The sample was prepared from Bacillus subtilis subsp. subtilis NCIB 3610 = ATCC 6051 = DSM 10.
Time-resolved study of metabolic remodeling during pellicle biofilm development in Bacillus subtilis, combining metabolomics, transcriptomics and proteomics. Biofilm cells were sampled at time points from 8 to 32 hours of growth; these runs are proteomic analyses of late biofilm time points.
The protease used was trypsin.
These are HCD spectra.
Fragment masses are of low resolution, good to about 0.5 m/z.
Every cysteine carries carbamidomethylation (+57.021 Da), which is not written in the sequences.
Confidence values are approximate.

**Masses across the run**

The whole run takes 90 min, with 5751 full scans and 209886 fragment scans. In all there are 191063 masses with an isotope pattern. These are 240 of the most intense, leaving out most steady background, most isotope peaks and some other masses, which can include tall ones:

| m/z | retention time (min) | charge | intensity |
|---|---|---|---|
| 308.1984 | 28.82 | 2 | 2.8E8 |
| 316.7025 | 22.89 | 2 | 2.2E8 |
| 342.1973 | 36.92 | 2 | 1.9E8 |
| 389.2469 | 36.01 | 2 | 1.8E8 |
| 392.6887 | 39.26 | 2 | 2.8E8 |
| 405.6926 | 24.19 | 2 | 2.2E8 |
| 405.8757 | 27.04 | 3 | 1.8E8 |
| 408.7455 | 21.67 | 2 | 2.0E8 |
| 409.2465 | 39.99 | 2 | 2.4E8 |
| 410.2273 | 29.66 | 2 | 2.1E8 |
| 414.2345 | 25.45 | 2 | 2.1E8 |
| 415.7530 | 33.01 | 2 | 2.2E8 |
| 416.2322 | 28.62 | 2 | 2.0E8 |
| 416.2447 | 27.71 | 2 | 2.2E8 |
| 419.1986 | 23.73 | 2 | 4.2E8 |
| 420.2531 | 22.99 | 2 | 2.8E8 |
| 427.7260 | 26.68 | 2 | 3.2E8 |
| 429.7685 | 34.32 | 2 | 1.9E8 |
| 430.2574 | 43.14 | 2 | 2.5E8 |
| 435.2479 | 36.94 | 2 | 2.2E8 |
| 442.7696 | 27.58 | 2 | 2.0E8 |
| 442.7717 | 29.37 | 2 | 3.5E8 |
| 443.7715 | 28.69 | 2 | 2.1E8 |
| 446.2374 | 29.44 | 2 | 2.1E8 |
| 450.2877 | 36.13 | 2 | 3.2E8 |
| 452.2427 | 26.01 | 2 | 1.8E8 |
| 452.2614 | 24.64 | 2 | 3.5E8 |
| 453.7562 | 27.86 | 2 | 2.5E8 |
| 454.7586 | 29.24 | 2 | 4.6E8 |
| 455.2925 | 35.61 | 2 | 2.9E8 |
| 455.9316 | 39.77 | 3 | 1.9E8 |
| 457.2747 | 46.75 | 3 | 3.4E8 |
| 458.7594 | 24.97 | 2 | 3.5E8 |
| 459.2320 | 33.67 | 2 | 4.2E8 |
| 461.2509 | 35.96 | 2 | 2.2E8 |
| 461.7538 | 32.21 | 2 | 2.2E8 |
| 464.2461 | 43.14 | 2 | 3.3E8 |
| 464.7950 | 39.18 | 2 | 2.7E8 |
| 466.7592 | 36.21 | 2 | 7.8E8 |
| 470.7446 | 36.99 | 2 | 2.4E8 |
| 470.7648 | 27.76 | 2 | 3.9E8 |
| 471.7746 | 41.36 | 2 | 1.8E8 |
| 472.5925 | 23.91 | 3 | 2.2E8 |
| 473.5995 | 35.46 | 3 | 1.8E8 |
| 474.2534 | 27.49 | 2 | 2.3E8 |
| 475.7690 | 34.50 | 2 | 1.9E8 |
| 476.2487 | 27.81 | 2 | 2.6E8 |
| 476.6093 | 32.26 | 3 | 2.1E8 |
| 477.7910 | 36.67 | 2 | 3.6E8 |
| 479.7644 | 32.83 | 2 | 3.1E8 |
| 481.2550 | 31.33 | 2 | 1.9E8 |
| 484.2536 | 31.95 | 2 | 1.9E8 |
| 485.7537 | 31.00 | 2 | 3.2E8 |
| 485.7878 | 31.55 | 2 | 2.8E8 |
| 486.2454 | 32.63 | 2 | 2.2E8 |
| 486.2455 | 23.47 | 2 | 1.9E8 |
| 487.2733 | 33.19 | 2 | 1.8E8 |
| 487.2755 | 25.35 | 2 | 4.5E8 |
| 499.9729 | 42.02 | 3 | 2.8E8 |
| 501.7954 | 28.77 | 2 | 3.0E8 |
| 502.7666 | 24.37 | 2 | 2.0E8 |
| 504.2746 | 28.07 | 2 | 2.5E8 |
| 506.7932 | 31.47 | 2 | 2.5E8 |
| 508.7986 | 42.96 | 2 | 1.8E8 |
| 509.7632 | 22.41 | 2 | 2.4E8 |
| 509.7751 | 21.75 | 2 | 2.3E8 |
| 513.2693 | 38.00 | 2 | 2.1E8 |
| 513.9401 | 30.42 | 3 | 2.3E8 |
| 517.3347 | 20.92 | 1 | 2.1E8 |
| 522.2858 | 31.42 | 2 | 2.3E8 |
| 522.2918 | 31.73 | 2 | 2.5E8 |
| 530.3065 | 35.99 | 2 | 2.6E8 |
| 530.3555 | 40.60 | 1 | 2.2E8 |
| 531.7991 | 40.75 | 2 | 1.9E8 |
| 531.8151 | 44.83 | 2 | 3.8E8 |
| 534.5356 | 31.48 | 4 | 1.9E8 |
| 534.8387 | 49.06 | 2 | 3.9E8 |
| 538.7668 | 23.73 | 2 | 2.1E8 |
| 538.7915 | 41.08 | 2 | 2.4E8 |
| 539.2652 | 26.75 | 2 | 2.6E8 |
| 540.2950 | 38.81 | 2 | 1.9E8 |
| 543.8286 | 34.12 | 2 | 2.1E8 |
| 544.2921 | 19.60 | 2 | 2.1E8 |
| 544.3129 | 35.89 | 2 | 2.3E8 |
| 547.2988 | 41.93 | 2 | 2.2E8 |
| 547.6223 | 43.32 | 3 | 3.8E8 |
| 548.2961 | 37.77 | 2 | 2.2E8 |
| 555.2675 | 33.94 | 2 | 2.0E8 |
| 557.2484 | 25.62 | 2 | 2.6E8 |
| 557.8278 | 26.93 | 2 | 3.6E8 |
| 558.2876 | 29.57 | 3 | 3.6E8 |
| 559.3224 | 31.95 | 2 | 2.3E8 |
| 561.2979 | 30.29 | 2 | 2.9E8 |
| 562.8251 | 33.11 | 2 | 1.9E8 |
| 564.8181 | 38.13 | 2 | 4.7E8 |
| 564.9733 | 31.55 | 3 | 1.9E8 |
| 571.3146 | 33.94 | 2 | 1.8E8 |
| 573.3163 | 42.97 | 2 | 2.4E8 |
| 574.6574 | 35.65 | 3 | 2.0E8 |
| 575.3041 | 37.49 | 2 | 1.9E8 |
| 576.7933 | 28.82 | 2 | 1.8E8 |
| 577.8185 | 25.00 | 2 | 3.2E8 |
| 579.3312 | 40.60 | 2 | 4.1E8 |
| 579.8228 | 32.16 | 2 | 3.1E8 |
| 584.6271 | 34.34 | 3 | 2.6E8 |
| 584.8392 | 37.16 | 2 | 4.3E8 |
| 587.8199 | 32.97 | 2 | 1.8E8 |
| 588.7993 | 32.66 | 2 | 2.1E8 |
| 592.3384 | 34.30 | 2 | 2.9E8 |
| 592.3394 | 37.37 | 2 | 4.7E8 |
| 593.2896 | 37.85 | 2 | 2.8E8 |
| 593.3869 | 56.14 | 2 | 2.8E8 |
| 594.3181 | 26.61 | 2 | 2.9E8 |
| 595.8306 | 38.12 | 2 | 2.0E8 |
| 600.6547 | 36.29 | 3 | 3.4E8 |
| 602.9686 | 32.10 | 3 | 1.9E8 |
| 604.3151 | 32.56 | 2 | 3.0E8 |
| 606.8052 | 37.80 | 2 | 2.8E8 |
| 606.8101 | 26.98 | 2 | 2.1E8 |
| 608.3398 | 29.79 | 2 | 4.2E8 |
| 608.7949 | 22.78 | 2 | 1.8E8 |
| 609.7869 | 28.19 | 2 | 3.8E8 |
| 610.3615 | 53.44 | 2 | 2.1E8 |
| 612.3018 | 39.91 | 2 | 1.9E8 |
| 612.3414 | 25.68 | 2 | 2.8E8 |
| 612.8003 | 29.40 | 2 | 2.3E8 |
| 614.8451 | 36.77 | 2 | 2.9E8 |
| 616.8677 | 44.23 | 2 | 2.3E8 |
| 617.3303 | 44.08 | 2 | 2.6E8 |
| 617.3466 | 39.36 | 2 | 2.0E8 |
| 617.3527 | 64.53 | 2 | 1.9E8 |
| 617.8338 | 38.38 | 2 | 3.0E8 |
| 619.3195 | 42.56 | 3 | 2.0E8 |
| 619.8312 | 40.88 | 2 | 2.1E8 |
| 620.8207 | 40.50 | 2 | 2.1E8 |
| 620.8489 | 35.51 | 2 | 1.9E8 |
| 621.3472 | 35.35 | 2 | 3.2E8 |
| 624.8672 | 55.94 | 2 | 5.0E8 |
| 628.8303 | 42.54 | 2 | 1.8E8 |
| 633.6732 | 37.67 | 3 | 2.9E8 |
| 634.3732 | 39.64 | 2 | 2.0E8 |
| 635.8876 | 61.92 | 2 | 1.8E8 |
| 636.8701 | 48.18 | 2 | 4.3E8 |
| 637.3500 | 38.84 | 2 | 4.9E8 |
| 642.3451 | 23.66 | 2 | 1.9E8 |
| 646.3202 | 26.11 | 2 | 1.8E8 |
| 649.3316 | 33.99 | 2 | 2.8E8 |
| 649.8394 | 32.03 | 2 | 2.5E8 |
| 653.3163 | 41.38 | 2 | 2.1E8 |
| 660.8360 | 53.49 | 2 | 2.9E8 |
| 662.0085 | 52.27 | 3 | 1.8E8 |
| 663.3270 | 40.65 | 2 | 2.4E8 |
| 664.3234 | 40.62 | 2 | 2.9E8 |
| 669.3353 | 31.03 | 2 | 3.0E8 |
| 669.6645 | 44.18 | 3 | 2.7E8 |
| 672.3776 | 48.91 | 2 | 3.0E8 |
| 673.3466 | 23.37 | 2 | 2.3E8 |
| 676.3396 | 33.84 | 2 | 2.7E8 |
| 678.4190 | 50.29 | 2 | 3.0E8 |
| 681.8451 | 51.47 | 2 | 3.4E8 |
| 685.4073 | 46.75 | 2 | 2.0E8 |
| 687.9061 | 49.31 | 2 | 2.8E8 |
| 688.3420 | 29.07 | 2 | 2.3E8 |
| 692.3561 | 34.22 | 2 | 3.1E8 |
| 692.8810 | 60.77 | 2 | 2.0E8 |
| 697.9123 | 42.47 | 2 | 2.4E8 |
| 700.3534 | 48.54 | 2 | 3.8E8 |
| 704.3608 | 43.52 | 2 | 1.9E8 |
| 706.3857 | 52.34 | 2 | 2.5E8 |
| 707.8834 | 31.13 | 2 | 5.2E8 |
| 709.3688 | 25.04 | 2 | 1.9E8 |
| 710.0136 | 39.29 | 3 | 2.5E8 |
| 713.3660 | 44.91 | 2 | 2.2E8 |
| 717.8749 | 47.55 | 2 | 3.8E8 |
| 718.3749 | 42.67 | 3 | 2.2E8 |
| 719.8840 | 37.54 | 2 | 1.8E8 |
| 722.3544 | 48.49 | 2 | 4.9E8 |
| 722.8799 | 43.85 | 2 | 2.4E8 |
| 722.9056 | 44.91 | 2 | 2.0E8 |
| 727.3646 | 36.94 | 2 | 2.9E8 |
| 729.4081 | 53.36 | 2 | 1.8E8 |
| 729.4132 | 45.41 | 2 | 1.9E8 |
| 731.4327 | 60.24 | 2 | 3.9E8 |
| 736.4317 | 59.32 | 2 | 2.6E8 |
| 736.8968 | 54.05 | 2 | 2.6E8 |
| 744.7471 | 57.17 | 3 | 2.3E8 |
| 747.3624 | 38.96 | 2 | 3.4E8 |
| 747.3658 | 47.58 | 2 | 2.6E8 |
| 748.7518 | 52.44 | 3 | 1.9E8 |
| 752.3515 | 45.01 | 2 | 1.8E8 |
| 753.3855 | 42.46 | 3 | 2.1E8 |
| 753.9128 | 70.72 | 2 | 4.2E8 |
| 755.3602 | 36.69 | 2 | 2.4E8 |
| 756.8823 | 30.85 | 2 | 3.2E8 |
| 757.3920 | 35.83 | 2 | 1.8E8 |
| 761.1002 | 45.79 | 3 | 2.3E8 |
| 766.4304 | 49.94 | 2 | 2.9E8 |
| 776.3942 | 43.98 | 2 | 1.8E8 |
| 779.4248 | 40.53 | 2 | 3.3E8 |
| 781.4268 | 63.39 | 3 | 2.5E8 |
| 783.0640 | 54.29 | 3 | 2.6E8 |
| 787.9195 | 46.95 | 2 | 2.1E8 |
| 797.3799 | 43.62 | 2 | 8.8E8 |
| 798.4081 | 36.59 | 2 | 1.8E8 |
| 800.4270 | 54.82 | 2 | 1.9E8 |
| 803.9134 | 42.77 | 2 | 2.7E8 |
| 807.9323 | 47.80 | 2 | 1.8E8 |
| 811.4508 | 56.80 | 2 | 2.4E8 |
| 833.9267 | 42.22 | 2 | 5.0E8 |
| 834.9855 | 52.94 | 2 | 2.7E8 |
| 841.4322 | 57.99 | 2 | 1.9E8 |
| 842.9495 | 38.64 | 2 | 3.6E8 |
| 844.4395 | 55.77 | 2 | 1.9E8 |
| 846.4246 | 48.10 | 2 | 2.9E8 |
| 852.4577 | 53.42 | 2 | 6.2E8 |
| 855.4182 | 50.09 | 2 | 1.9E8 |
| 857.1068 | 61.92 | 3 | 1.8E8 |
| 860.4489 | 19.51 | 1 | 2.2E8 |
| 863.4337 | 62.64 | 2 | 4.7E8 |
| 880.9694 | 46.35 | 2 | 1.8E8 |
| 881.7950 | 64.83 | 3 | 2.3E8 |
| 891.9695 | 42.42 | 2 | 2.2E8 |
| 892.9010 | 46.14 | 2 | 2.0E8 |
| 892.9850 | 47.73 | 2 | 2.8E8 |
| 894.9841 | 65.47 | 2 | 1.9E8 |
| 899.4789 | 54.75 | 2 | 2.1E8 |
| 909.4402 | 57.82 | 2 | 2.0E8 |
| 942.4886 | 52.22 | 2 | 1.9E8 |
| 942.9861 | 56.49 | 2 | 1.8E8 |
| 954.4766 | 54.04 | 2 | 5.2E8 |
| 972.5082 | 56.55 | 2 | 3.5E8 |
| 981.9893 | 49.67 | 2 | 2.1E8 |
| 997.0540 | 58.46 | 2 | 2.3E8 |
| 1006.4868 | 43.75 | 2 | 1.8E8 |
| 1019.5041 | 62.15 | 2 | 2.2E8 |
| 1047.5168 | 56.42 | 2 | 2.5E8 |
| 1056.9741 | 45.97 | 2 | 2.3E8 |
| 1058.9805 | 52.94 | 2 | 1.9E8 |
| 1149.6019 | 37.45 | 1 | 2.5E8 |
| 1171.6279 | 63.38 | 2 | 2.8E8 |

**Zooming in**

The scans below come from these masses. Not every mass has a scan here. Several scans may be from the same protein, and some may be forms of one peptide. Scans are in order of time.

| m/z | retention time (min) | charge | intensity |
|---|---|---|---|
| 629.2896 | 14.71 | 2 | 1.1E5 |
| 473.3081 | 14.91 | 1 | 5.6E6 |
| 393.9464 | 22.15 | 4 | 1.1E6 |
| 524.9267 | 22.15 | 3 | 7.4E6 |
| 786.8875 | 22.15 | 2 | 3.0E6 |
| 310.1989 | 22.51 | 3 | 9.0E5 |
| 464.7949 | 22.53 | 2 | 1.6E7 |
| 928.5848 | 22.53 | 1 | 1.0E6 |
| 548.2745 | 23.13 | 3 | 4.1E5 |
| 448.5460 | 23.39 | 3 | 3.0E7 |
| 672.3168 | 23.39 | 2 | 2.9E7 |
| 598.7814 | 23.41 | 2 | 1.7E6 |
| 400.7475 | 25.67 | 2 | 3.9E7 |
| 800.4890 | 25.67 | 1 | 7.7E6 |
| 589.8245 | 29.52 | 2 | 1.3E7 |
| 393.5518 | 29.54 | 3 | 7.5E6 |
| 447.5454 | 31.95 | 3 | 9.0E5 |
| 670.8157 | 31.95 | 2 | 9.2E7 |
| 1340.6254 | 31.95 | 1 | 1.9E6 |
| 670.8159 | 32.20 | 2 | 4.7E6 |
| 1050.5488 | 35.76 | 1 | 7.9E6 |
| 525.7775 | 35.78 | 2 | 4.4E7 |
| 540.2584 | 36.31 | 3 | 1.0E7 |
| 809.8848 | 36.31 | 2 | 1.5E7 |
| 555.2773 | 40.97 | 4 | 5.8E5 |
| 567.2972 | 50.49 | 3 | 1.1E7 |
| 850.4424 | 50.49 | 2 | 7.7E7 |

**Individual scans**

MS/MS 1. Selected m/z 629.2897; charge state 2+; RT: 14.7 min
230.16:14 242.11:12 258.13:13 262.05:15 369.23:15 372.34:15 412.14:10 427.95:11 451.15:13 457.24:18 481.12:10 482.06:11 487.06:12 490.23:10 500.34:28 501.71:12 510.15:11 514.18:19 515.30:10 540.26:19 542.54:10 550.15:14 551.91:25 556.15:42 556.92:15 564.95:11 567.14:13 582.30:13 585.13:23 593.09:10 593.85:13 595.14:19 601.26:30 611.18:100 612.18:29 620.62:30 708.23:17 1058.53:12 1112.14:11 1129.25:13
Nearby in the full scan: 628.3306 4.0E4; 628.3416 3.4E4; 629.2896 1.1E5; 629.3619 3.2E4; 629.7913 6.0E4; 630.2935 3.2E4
What each peak is:
262.05 → y2
550.15 → y6
556.15 → b11++ or y11-H2O++
620.62 → prec-H2O++
708.23 → b6
1058.53 → y10
1129.25 → y11
Possible identities:
#1 KALEEHSSGGDQ 0.90

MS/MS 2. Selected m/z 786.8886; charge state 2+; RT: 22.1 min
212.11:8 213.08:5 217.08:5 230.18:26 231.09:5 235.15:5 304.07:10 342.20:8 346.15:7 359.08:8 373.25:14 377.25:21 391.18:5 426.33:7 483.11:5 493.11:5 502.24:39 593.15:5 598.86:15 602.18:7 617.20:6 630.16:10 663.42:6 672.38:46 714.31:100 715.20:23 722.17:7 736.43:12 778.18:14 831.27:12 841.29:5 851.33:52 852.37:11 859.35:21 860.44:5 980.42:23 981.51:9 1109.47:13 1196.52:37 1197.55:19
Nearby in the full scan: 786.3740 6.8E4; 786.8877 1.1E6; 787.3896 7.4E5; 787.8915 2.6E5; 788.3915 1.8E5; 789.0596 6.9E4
What each peak is:
212.11 → b2-H2O
230.18 → b2
359.08 → b3-H2O
373.25 → y3
377.25 → b3
426.33 → y7++
502.24 → y4
593.15 → b5
598.86 → y10++
617.20 → y5
663.42 → y11-H2O++
672.38 → y11++
714.31 → y6
715.20 → y6 M+1
722.17 → b6
736.43 → y12++
841.29 → b7-H2O
851.33 → y7
852.37 → y7 M+1
859.35 → b7
860.44 → b7 M+1
980.42 → y8
981.51 → y8 M+1
1109.47 → y9
1196.52 → y10
1197.55 → y10 M+1
Possible identities:
#1 TKFSEEHPDEVVR 0.99

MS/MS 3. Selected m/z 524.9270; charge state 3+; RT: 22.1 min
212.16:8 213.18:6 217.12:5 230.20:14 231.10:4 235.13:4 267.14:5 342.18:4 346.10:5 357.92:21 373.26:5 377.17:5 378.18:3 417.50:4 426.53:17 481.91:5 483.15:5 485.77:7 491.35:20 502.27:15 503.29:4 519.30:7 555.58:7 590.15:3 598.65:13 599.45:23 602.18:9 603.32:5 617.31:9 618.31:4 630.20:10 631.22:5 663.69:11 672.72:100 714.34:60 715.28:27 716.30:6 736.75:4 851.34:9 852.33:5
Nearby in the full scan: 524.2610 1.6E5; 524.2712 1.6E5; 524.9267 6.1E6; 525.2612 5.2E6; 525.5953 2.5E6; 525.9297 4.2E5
Same neutral mass as scan 2, at another charge and at about the same time. Recurring here: that scan's y3, y4, y5, y6, y7, y7++, y10++ and y11++.
What each peak is:
212.16 → b2-H2O
230.20 → b2
357.92 → y6++ or b9+++
373.26 → y3
377.17 → b3
426.53 → y7++
502.27 → y4
503.29 → y4 M+1
598.65 → y10++
617.31 → y5
618.31 → y5 M+1
672.72 → y11++
714.34 → y6
715.28 → y6 M+1
851.34 → y7
852.33 → y7 M+1
Possible identities:
#1 TKFSEEHPDEVVR 0.99

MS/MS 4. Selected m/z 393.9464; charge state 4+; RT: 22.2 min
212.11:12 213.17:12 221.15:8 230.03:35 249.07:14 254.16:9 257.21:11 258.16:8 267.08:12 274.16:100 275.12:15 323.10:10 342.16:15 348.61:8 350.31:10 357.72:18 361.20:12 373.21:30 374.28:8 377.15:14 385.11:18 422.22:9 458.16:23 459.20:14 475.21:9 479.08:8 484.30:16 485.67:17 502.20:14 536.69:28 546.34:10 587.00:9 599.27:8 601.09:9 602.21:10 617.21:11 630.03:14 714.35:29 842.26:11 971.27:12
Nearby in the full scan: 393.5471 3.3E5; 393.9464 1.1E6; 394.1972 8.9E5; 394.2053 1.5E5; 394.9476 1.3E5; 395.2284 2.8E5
The same neutral mass as scan 3, at another charge and at about the same time. Shared peaks include that scan's b2, b3, y3, y4, y5 and y6.
What each peak is:
212.11 → b2-H2O
230.03 → b2
274.16 → y2
348.61 → y6-H2O++
357.72 → y6++
373.21 → y3
374.28 → y3 M+1
377.15 → b3
479.08 → b8++
502.20 → y4
536.69 → b9++
546.34 → y9-H2O++
617.21 → y5
714.35 → y6
Possible identities:
#1 TKFSEEHPDEVVR 0.99

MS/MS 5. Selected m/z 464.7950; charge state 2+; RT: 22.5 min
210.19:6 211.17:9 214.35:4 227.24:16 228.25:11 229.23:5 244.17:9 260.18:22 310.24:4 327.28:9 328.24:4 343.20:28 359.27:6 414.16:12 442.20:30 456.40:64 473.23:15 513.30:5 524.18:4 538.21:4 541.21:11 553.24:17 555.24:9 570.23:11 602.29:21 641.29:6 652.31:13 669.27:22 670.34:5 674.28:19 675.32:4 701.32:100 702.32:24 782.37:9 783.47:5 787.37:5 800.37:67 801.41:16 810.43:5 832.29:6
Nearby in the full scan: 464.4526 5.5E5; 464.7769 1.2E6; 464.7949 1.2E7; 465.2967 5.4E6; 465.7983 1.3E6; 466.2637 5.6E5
What each peak is:
210.19 → b2-H2O
211.17 → b2-NH3
260.18 → y2
310.24 → b3-NH3
327.28 → b3
359.27 → y3
473.23 → y4
553.24 → b5-NH3
570.23 → b5
602.29 → y5
641.29 → a6
652.31 → b6-NH3
669.27 → b6
670.34 → b6 M+1
701.32 → y6
702.32 → y6 M+1
782.37 → b7
800.37 → y7
801.41 → y7 M+1
Possible identities:
#1 KVVENVLK 0.99

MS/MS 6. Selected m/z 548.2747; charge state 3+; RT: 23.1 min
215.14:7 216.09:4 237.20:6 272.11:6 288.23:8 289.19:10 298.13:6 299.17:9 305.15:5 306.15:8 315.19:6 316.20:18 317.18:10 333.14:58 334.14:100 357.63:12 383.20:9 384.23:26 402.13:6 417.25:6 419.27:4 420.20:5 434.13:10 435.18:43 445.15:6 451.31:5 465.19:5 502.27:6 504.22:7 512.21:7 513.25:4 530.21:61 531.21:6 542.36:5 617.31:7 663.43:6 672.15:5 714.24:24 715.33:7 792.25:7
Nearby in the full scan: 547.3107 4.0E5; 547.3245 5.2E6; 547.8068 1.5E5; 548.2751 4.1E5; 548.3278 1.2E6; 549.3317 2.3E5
What each peak is:
272.11 → a2
357.63 → y6++
419.27 → a3
465.19 → b7++
502.27 → y4
617.31 → y5
714.24 → y6
715.33 → y6 M+1
792.25 → b6
Possible identities:
#1 TK(but)FSEEHPDEVVR 0.35
#2 anything else 0.65

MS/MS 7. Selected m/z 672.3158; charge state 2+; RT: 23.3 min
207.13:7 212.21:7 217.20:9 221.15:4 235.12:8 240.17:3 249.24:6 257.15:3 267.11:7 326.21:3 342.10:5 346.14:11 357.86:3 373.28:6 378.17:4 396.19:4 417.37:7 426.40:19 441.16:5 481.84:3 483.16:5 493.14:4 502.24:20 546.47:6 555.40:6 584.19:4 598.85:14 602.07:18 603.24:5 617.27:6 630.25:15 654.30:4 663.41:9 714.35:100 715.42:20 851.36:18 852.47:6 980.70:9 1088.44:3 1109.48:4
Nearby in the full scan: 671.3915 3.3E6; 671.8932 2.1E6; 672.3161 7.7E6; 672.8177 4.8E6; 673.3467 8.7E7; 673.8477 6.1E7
Against scan 4, the neutral mass is about 229.14 Da lighter. The peaks in common include scan 4's y3, y4, y5, y6 and y6++.
What each peak is:
207.13 → a2
217.20 → b2-H2O
235.12 → b2
257.15 → y2-NH3
346.14 → b3-H2O
357.86 → y6++
373.28 → y3
426.40 → y7++
493.14 → b4
502.24 → y4
555.40 → y9++
598.85 → y10++
617.27 → y5
630.25 → b5
663.41 → prec-H2O++
714.35 → y6
715.42 → y6 M+1
851.36 → y7
852.47 → y7 M+1
1109.48 → y9
Possible identities:
#1 FSEEHPDEVVR 0.99

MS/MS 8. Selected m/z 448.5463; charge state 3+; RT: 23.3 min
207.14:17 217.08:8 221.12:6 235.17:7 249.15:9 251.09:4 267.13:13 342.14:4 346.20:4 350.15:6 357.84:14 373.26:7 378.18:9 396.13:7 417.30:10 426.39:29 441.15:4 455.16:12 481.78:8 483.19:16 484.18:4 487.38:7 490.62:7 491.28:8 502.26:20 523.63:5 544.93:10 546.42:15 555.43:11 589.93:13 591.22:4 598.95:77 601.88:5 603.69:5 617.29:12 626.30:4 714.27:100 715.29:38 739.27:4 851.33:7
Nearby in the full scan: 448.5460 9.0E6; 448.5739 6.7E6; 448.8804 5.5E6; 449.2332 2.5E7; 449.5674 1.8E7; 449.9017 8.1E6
The same neutral mass as scan 7, at another charge and at about the same time. The peaks in common include scan 7's y4, y5, y6, y6++, y7, y7++, y9++ and y10++.
What each peak is:
207.14 → a2
217.08 → b2-H2O
235.17 → b2
346.20 → b3-H2O
357.84 → y6++
373.26 → y3
417.30 → y7-H2O++
426.39 → y7++
481.78 → y8-H2O++
490.62 → y8++
502.26 → y4
546.42 → y9-H2O++
555.43 → y9++
589.93 → y10-H2O++
598.95 → y10++
617.29 → y5
714.27 → y6
715.29 → y6 M+1
851.33 → y7
Possible identities:
#1 FSEEHPDEVVR 0.99

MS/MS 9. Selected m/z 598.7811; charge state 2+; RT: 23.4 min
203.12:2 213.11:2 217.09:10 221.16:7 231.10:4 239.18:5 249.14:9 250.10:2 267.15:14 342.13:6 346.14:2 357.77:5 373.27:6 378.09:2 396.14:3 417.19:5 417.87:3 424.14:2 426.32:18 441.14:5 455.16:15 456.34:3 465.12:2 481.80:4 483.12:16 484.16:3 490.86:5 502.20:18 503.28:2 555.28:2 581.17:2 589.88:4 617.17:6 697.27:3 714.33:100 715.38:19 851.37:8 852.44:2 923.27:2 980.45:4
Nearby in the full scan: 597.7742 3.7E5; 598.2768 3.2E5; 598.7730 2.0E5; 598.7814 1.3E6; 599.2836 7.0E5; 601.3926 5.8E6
Relative to scan 7, the neutral mass is about 147.07 Da lighter. The two peak together, so the shorter may have broken off the longer in the ion source. Recurring here: that scan's y3, y4, y6, y6++, y7, y7++ and y9++. Moved by the same mass: that scan's b4 to 346.14 (b3 here), b5 to 483.12 (b4 here).
What each peak is:
217.09 → b2
346.14 → b3
357.77 → y6++
373.27 → y3
426.32 → y7++
455.16 → a4
465.12 → b4-H2O
483.12 → b4
490.86 → y8++
502.20 → y4
503.28 → y4 M+1
555.28 → y9++
589.88 → prec-H2O++
697.27 → y6-NH3
714.33 → y6
715.38 → y6 M+1
851.37 → y7
852.44 → y7 M+1
923.27 → b8
980.45 → y8
Possible identities:
#1 SEEHPDEVVR 0.99

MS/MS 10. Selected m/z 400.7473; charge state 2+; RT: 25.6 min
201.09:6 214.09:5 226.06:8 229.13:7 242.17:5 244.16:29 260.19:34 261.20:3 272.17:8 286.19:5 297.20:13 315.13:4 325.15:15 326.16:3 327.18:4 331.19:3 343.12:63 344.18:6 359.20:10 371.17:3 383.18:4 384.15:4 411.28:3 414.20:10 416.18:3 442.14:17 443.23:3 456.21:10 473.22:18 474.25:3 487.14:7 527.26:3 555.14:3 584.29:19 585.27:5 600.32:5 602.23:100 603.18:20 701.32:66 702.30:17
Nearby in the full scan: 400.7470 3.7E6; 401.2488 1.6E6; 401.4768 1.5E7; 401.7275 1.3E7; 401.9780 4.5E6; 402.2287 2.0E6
Against scan 5, this peptide measures about 128.10 Da lighter. The peaks in common include that scan's y2, y3, y4, y5 and y6. Moved by the same mass: that scan's b5 to 442.14 (b4 here).
What each peak is:
242.17 → y2-H2O
260.19 → y2
359.20 → y3
414.20 → a4
442.14 → b4
443.23 → b4 M+1
456.21 → y4-NH3
473.22 → y4
474.25 → y4 M+1
584.29 → y5-H2O
602.23 → y5
603.18 → y5 M+1
701.32 → y6
702.30 → y6 M+1
Possible identities:
#1 VVENVLK 0.90

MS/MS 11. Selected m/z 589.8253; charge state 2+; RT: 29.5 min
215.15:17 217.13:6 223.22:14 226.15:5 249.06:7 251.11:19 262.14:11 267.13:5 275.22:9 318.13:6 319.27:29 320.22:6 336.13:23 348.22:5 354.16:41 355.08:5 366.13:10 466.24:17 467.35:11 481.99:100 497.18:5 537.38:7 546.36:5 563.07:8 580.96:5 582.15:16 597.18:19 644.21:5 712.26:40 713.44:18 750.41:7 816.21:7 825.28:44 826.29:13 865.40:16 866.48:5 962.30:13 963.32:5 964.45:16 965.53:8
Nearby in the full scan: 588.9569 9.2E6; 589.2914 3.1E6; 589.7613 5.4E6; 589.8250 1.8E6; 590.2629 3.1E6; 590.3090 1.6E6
What each peak is:
215.15 → b2
275.22 → y2
580.96 → prec-H2O++
644.21 → b6
750.41 → y6
865.40 → y7
866.48 → y7 M+1
964.45 → y8
965.53 → y8 M+1
Possible identities:
#1 DVVDNTFIKK 0.90

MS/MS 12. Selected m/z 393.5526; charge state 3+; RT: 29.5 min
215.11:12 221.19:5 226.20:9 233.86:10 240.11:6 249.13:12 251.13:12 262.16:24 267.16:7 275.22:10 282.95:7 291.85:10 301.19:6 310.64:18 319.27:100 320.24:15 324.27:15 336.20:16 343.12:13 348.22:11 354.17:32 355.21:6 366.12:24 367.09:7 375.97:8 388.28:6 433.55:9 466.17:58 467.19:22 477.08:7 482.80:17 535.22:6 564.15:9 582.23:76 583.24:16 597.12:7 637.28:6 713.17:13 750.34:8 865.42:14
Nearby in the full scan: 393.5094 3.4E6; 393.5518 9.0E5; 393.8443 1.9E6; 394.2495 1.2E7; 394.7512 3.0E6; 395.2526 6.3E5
Same neutral mass as scan 11, at another charge and at about the same time. Shared peaks include that scan's b2, y2, y6 and y7.
What each peak is:
215.11 → b2
251.13 → y6+++
275.22 → y2
375.97 → y6++
388.28 → y3
433.55 → y7++
482.80 → y8++
535.22 → y4
750.34 → y6
865.42 → y7
Possible identities:
#1 DVVDNTFIKK 0.90

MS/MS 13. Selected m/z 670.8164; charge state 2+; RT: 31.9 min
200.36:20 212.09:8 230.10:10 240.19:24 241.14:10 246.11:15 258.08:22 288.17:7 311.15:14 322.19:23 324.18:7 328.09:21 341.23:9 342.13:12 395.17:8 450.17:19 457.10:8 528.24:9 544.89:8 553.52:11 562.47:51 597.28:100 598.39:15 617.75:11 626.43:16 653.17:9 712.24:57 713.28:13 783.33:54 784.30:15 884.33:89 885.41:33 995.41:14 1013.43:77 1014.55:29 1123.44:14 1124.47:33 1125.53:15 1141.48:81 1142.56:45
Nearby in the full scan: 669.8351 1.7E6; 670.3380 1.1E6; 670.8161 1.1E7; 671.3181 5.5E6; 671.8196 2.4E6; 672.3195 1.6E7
What each peak is:
311.15 → b3-NH3
322.19 → y2
328.09 → b3
450.17 → y3
457.10 → b4
597.28 → y4
598.39 → y4 M+1
626.43 → y10-H2O++
712.24 → y5
713.28 → y5 M+1
783.33 → y6
784.30 → y6 M+1
884.33 → y7
885.41 → y7 M+1
995.41 → y8-H2O
1013.43 → y8
1014.55 → y8 M+1
1123.44 → y9-H2O
1124.47 → y9-NH3
1125.53 → y9-NH3 M+1
1141.48 → y9
1142.56 → y9 M+1
Possible identities:
#1 AQQETADFQFR 0.99

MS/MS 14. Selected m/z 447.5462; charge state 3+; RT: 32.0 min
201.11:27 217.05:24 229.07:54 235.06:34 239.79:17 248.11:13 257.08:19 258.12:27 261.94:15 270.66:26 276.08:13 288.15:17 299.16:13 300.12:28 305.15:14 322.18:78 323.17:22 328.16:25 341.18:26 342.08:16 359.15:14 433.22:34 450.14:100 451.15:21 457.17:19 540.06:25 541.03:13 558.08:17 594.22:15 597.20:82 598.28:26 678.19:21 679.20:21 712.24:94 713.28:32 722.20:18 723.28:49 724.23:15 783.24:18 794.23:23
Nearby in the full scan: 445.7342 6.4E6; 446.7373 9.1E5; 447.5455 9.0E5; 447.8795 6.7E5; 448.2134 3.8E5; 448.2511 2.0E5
The same neutral mass as scan 13, at another charge and at about the same time. The peaks in common include that scan's b3, b4, y2, y3, y4, y5 and y6.
What each peak is:
229.07 → b4++
270.66 → b5-H2O++
299.16 → y4++
300.12 → a3
305.15 → y2-NH3
322.18 → y2
328.16 → b3
450.14 → y3
451.15 → y3 M+1
457.17 → b4
597.20 → y4
598.28 → y4 M+1
712.24 → y5
713.28 → y5 M+1
783.24 → y6
Possible identities:
#1 AQQETADFQFR 0.99

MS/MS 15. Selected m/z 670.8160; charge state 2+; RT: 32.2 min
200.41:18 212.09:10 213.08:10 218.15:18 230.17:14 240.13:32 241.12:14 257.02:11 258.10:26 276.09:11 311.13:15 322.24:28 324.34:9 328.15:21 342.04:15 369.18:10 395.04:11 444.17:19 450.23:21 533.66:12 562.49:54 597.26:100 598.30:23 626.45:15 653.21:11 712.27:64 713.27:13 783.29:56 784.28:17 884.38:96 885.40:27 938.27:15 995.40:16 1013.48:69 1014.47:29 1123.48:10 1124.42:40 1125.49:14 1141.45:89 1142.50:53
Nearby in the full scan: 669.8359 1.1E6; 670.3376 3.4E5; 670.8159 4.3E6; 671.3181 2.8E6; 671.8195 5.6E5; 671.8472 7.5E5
The same neutral mass as scan 14, in a different charge state and at about the same time. Shared peaks include scan 14's b3, y2, y3, y4, y5 and y6.
What each peak is:
311.13 → b3-NH3
322.24 → y2
328.15 → b3
450.23 → y3
597.26 → y4
598.30 → y4 M+1
626.45 → y10-H2O++
712.27 → y5
713.27 → y5 M+1
783.29 → y6
784.28 → y6 M+1
884.38 → y7
885.40 → y7 M+1
995.40 → y8-H2O
1013.48 → y8
1014.47 → y8 M+1
1123.48 → y9-H2O
1124.42 → y9-NH3
1125.49 → y9-NH3 M+1
1141.45 → y9
1142.50 → y9 M+1
Possible identities:
#1 AQQETADFQFR 0.99

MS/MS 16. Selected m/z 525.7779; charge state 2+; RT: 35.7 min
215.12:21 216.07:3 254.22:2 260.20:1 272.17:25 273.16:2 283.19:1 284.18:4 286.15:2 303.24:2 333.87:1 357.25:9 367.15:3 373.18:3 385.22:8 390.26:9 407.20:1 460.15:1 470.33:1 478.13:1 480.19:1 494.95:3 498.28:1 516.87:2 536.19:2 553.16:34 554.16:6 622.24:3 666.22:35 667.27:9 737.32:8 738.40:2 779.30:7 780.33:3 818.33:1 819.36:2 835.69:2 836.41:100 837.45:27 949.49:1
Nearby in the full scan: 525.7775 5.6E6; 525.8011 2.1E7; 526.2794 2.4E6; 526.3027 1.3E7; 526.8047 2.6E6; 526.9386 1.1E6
Relative to scan 12, the neutral mass is about 128.09 Da lighter. The peaks in common include scan 12's b2. Moved by the same mass: that scan's y3 to 260.20 (y2 here), y6 to 622.24 (y5 here), y7 to 737.32 (y6 here).
What each peak is:
215.12 → b2
260.20 → y2
286.15 → a3
390.26 → y3-NH3
622.24 → y5
737.32 → y6
738.40 → y6 M+1
819.36 → y7-NH3
836.41 → y7
837.45 → y7 M+1
Possible identities:
#1 DVVDNTFIK 0.99

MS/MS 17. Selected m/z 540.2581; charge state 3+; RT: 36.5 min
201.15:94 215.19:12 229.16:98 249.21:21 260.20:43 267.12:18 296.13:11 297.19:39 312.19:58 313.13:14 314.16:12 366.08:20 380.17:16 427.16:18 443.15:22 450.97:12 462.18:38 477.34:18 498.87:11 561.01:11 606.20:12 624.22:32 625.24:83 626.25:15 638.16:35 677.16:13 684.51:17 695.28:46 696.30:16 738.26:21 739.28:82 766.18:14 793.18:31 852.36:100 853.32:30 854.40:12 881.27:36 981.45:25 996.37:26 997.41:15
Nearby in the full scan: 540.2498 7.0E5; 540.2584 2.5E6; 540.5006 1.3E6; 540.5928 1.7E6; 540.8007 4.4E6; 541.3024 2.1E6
What each peak is:
260.20 → y2
267.12 → b2
380.17 → b3
427.16 → y7++
462.18 → y4
606.20 → b5-H2O
624.22 → b5
625.24 → y5
626.25 → y5 M+1
677.16 → b6-H2O or y12++
695.28 → b6
696.30 → b6 M+1
738.26 → y6
766.18 → b7
881.27 → b8
Possible identities:
#1 EHLDEAADLYSDIK 0.99

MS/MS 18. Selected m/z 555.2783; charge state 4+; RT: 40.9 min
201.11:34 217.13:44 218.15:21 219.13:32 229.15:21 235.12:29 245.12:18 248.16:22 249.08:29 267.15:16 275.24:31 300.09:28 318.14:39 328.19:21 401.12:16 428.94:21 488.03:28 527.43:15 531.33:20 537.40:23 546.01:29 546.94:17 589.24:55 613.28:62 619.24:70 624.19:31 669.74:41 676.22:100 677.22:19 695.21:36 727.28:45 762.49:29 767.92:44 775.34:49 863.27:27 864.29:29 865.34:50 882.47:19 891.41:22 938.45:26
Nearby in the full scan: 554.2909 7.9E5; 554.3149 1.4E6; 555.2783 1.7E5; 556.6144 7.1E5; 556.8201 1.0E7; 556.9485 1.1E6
Compared with scan 17, the neutral mass is about 599.33 Da heavier. Shared peaks include scan 17's b2, b5 and b6. Shifted by that mass, divided by the ion's charge: that scan's y7++ to 727.28 (y12++ here).
What each peak is:
248.16 → b4++
249.08 → b2-H2O
267.15 → b2
275.24 → y2
531.33 → y9++
613.28 → y10++
624.19 → b5
669.74 → y11++
695.21 → b6
727.28 → y12++
762.49 → y13++
863.27 → b8-H2O
Possible identities:
#1 EHLDEAADLYSDIKDLDKK 0.99

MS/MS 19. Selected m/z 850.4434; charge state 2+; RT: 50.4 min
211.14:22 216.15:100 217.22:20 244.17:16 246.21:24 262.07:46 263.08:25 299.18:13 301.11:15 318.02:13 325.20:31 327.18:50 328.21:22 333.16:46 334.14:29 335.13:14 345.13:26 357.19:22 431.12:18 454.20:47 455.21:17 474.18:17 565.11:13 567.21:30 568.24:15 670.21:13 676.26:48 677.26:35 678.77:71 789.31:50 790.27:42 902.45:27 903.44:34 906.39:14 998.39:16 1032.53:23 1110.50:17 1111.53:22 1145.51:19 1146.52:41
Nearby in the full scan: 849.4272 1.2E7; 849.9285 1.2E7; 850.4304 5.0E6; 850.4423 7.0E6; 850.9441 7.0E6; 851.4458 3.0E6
What each peak is:
216.15 → b2
246.21 → y2
327.18 → b3-H2O
345.13 → b3
474.18 → y4
676.26 → y6
678.77 → y12++
789.31 → y7
902.45 → y8
1111.53 → b10
1145.51 → y10
Possible identities:
#1 NTEPLNEIISDDIVK 0.99

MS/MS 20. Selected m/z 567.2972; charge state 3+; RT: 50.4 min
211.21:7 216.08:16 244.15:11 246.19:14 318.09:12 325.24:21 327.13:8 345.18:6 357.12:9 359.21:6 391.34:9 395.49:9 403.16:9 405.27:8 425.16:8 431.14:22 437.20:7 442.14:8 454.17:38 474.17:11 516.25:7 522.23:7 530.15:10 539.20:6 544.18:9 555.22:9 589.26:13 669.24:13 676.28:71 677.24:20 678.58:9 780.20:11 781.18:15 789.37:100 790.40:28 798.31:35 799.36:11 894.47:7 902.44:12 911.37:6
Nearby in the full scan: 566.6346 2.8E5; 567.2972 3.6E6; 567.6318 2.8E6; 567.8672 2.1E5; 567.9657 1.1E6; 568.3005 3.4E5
The same neutral mass as scan 19, at another charge and at about the same time. The peaks in common include scan 19's b2, b3, y2, y4, y6, y7, y8 and y12++.
What each peak is:
216.08 → b2
246.19 → y2
327.13 → b3-H2O
345.18 → b3
359.21 → y3
395.49 → y7++
425.16 → b4-NH3
442.14 → b4
474.17 → y4
516.25 → y9++
555.22 → b5
589.26 → y5
669.24 → b6
676.28 → y6
677.24 → y6 M+1
678.58 → y12++
789.37 → y7
790.40 → y7 M+1
798.31 → b7
799.36 → b7 M+1
902.44 → y8
911.37 → b8
Possible identities:
#1 NTEPLNEIISDDIVK 0.99

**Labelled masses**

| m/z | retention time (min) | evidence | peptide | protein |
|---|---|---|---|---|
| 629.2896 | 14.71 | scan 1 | KALEEHSSGGDQ | ssuA |
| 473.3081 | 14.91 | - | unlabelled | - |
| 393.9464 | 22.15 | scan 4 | TKFSEEHPDEVVR | ssuA |
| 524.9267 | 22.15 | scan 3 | TKFSEEHPDEVVR | ssuA |
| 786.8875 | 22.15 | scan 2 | TKFSEEHPDEVVR | ssuA |
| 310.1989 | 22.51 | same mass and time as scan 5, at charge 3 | KVVENVLK | ssuA |
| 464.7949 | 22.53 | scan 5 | KVVENVLK | ssuA |
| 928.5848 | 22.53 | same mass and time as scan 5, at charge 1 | KVVENVLK | ssuA |
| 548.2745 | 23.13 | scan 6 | TK(but)FSEEHPDEVVR (only a guess) | ssuA, if the peptide is right |
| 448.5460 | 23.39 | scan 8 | FSEEHPDEVVR | ssuA |
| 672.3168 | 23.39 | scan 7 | FSEEHPDEVVR | ssuA |
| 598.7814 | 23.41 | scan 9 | SEEHPDEVVR | ssuA |
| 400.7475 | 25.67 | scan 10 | VVENVLK | ssuA |
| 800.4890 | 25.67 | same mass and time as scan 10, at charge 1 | VVENVLK | ssuA |
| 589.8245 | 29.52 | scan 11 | DVVDNTFIKK | ssuA |
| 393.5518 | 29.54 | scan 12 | DVVDNTFIKK | ssuA |
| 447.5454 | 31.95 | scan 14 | AQQETADFQFR | ssuA |
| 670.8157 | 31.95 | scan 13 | AQQETADFQFR | ssuA |
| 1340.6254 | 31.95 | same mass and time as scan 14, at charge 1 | AQQETADFQFR | ssuA |
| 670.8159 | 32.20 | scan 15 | AQQETADFQFR | ssuA |
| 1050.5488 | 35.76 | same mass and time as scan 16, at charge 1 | DVVDNTFIK | ssuA |
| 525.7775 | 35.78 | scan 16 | DVVDNTFIK | ssuA |
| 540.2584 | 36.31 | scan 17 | EHLDEAADLYSDIK | ssuA |
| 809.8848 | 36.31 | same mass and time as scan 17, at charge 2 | EHLDEAADLYSDIK | ssuA |
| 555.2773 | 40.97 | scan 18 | EHLDEAADLYSDIKDLDKK | ssuA |
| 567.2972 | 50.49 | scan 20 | NTEPLNEIISDDIVK | ssuA |
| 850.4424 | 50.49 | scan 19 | NTEPLNEIISDDIVK | ssuA |

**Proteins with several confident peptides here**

- Scans 1, 2, 3, 4, 5, 7, 8, 9, 10, 11, 12, 13, 14, 15, 16, 17, 18, 19 and 20: 12 peptides of Putative aliphatic sulfonates-binding protein (ssuA, P40400). These scans cover residues 223-235, 249-300 and 312-332 of its 332 residues. Scan 6 may belong here too.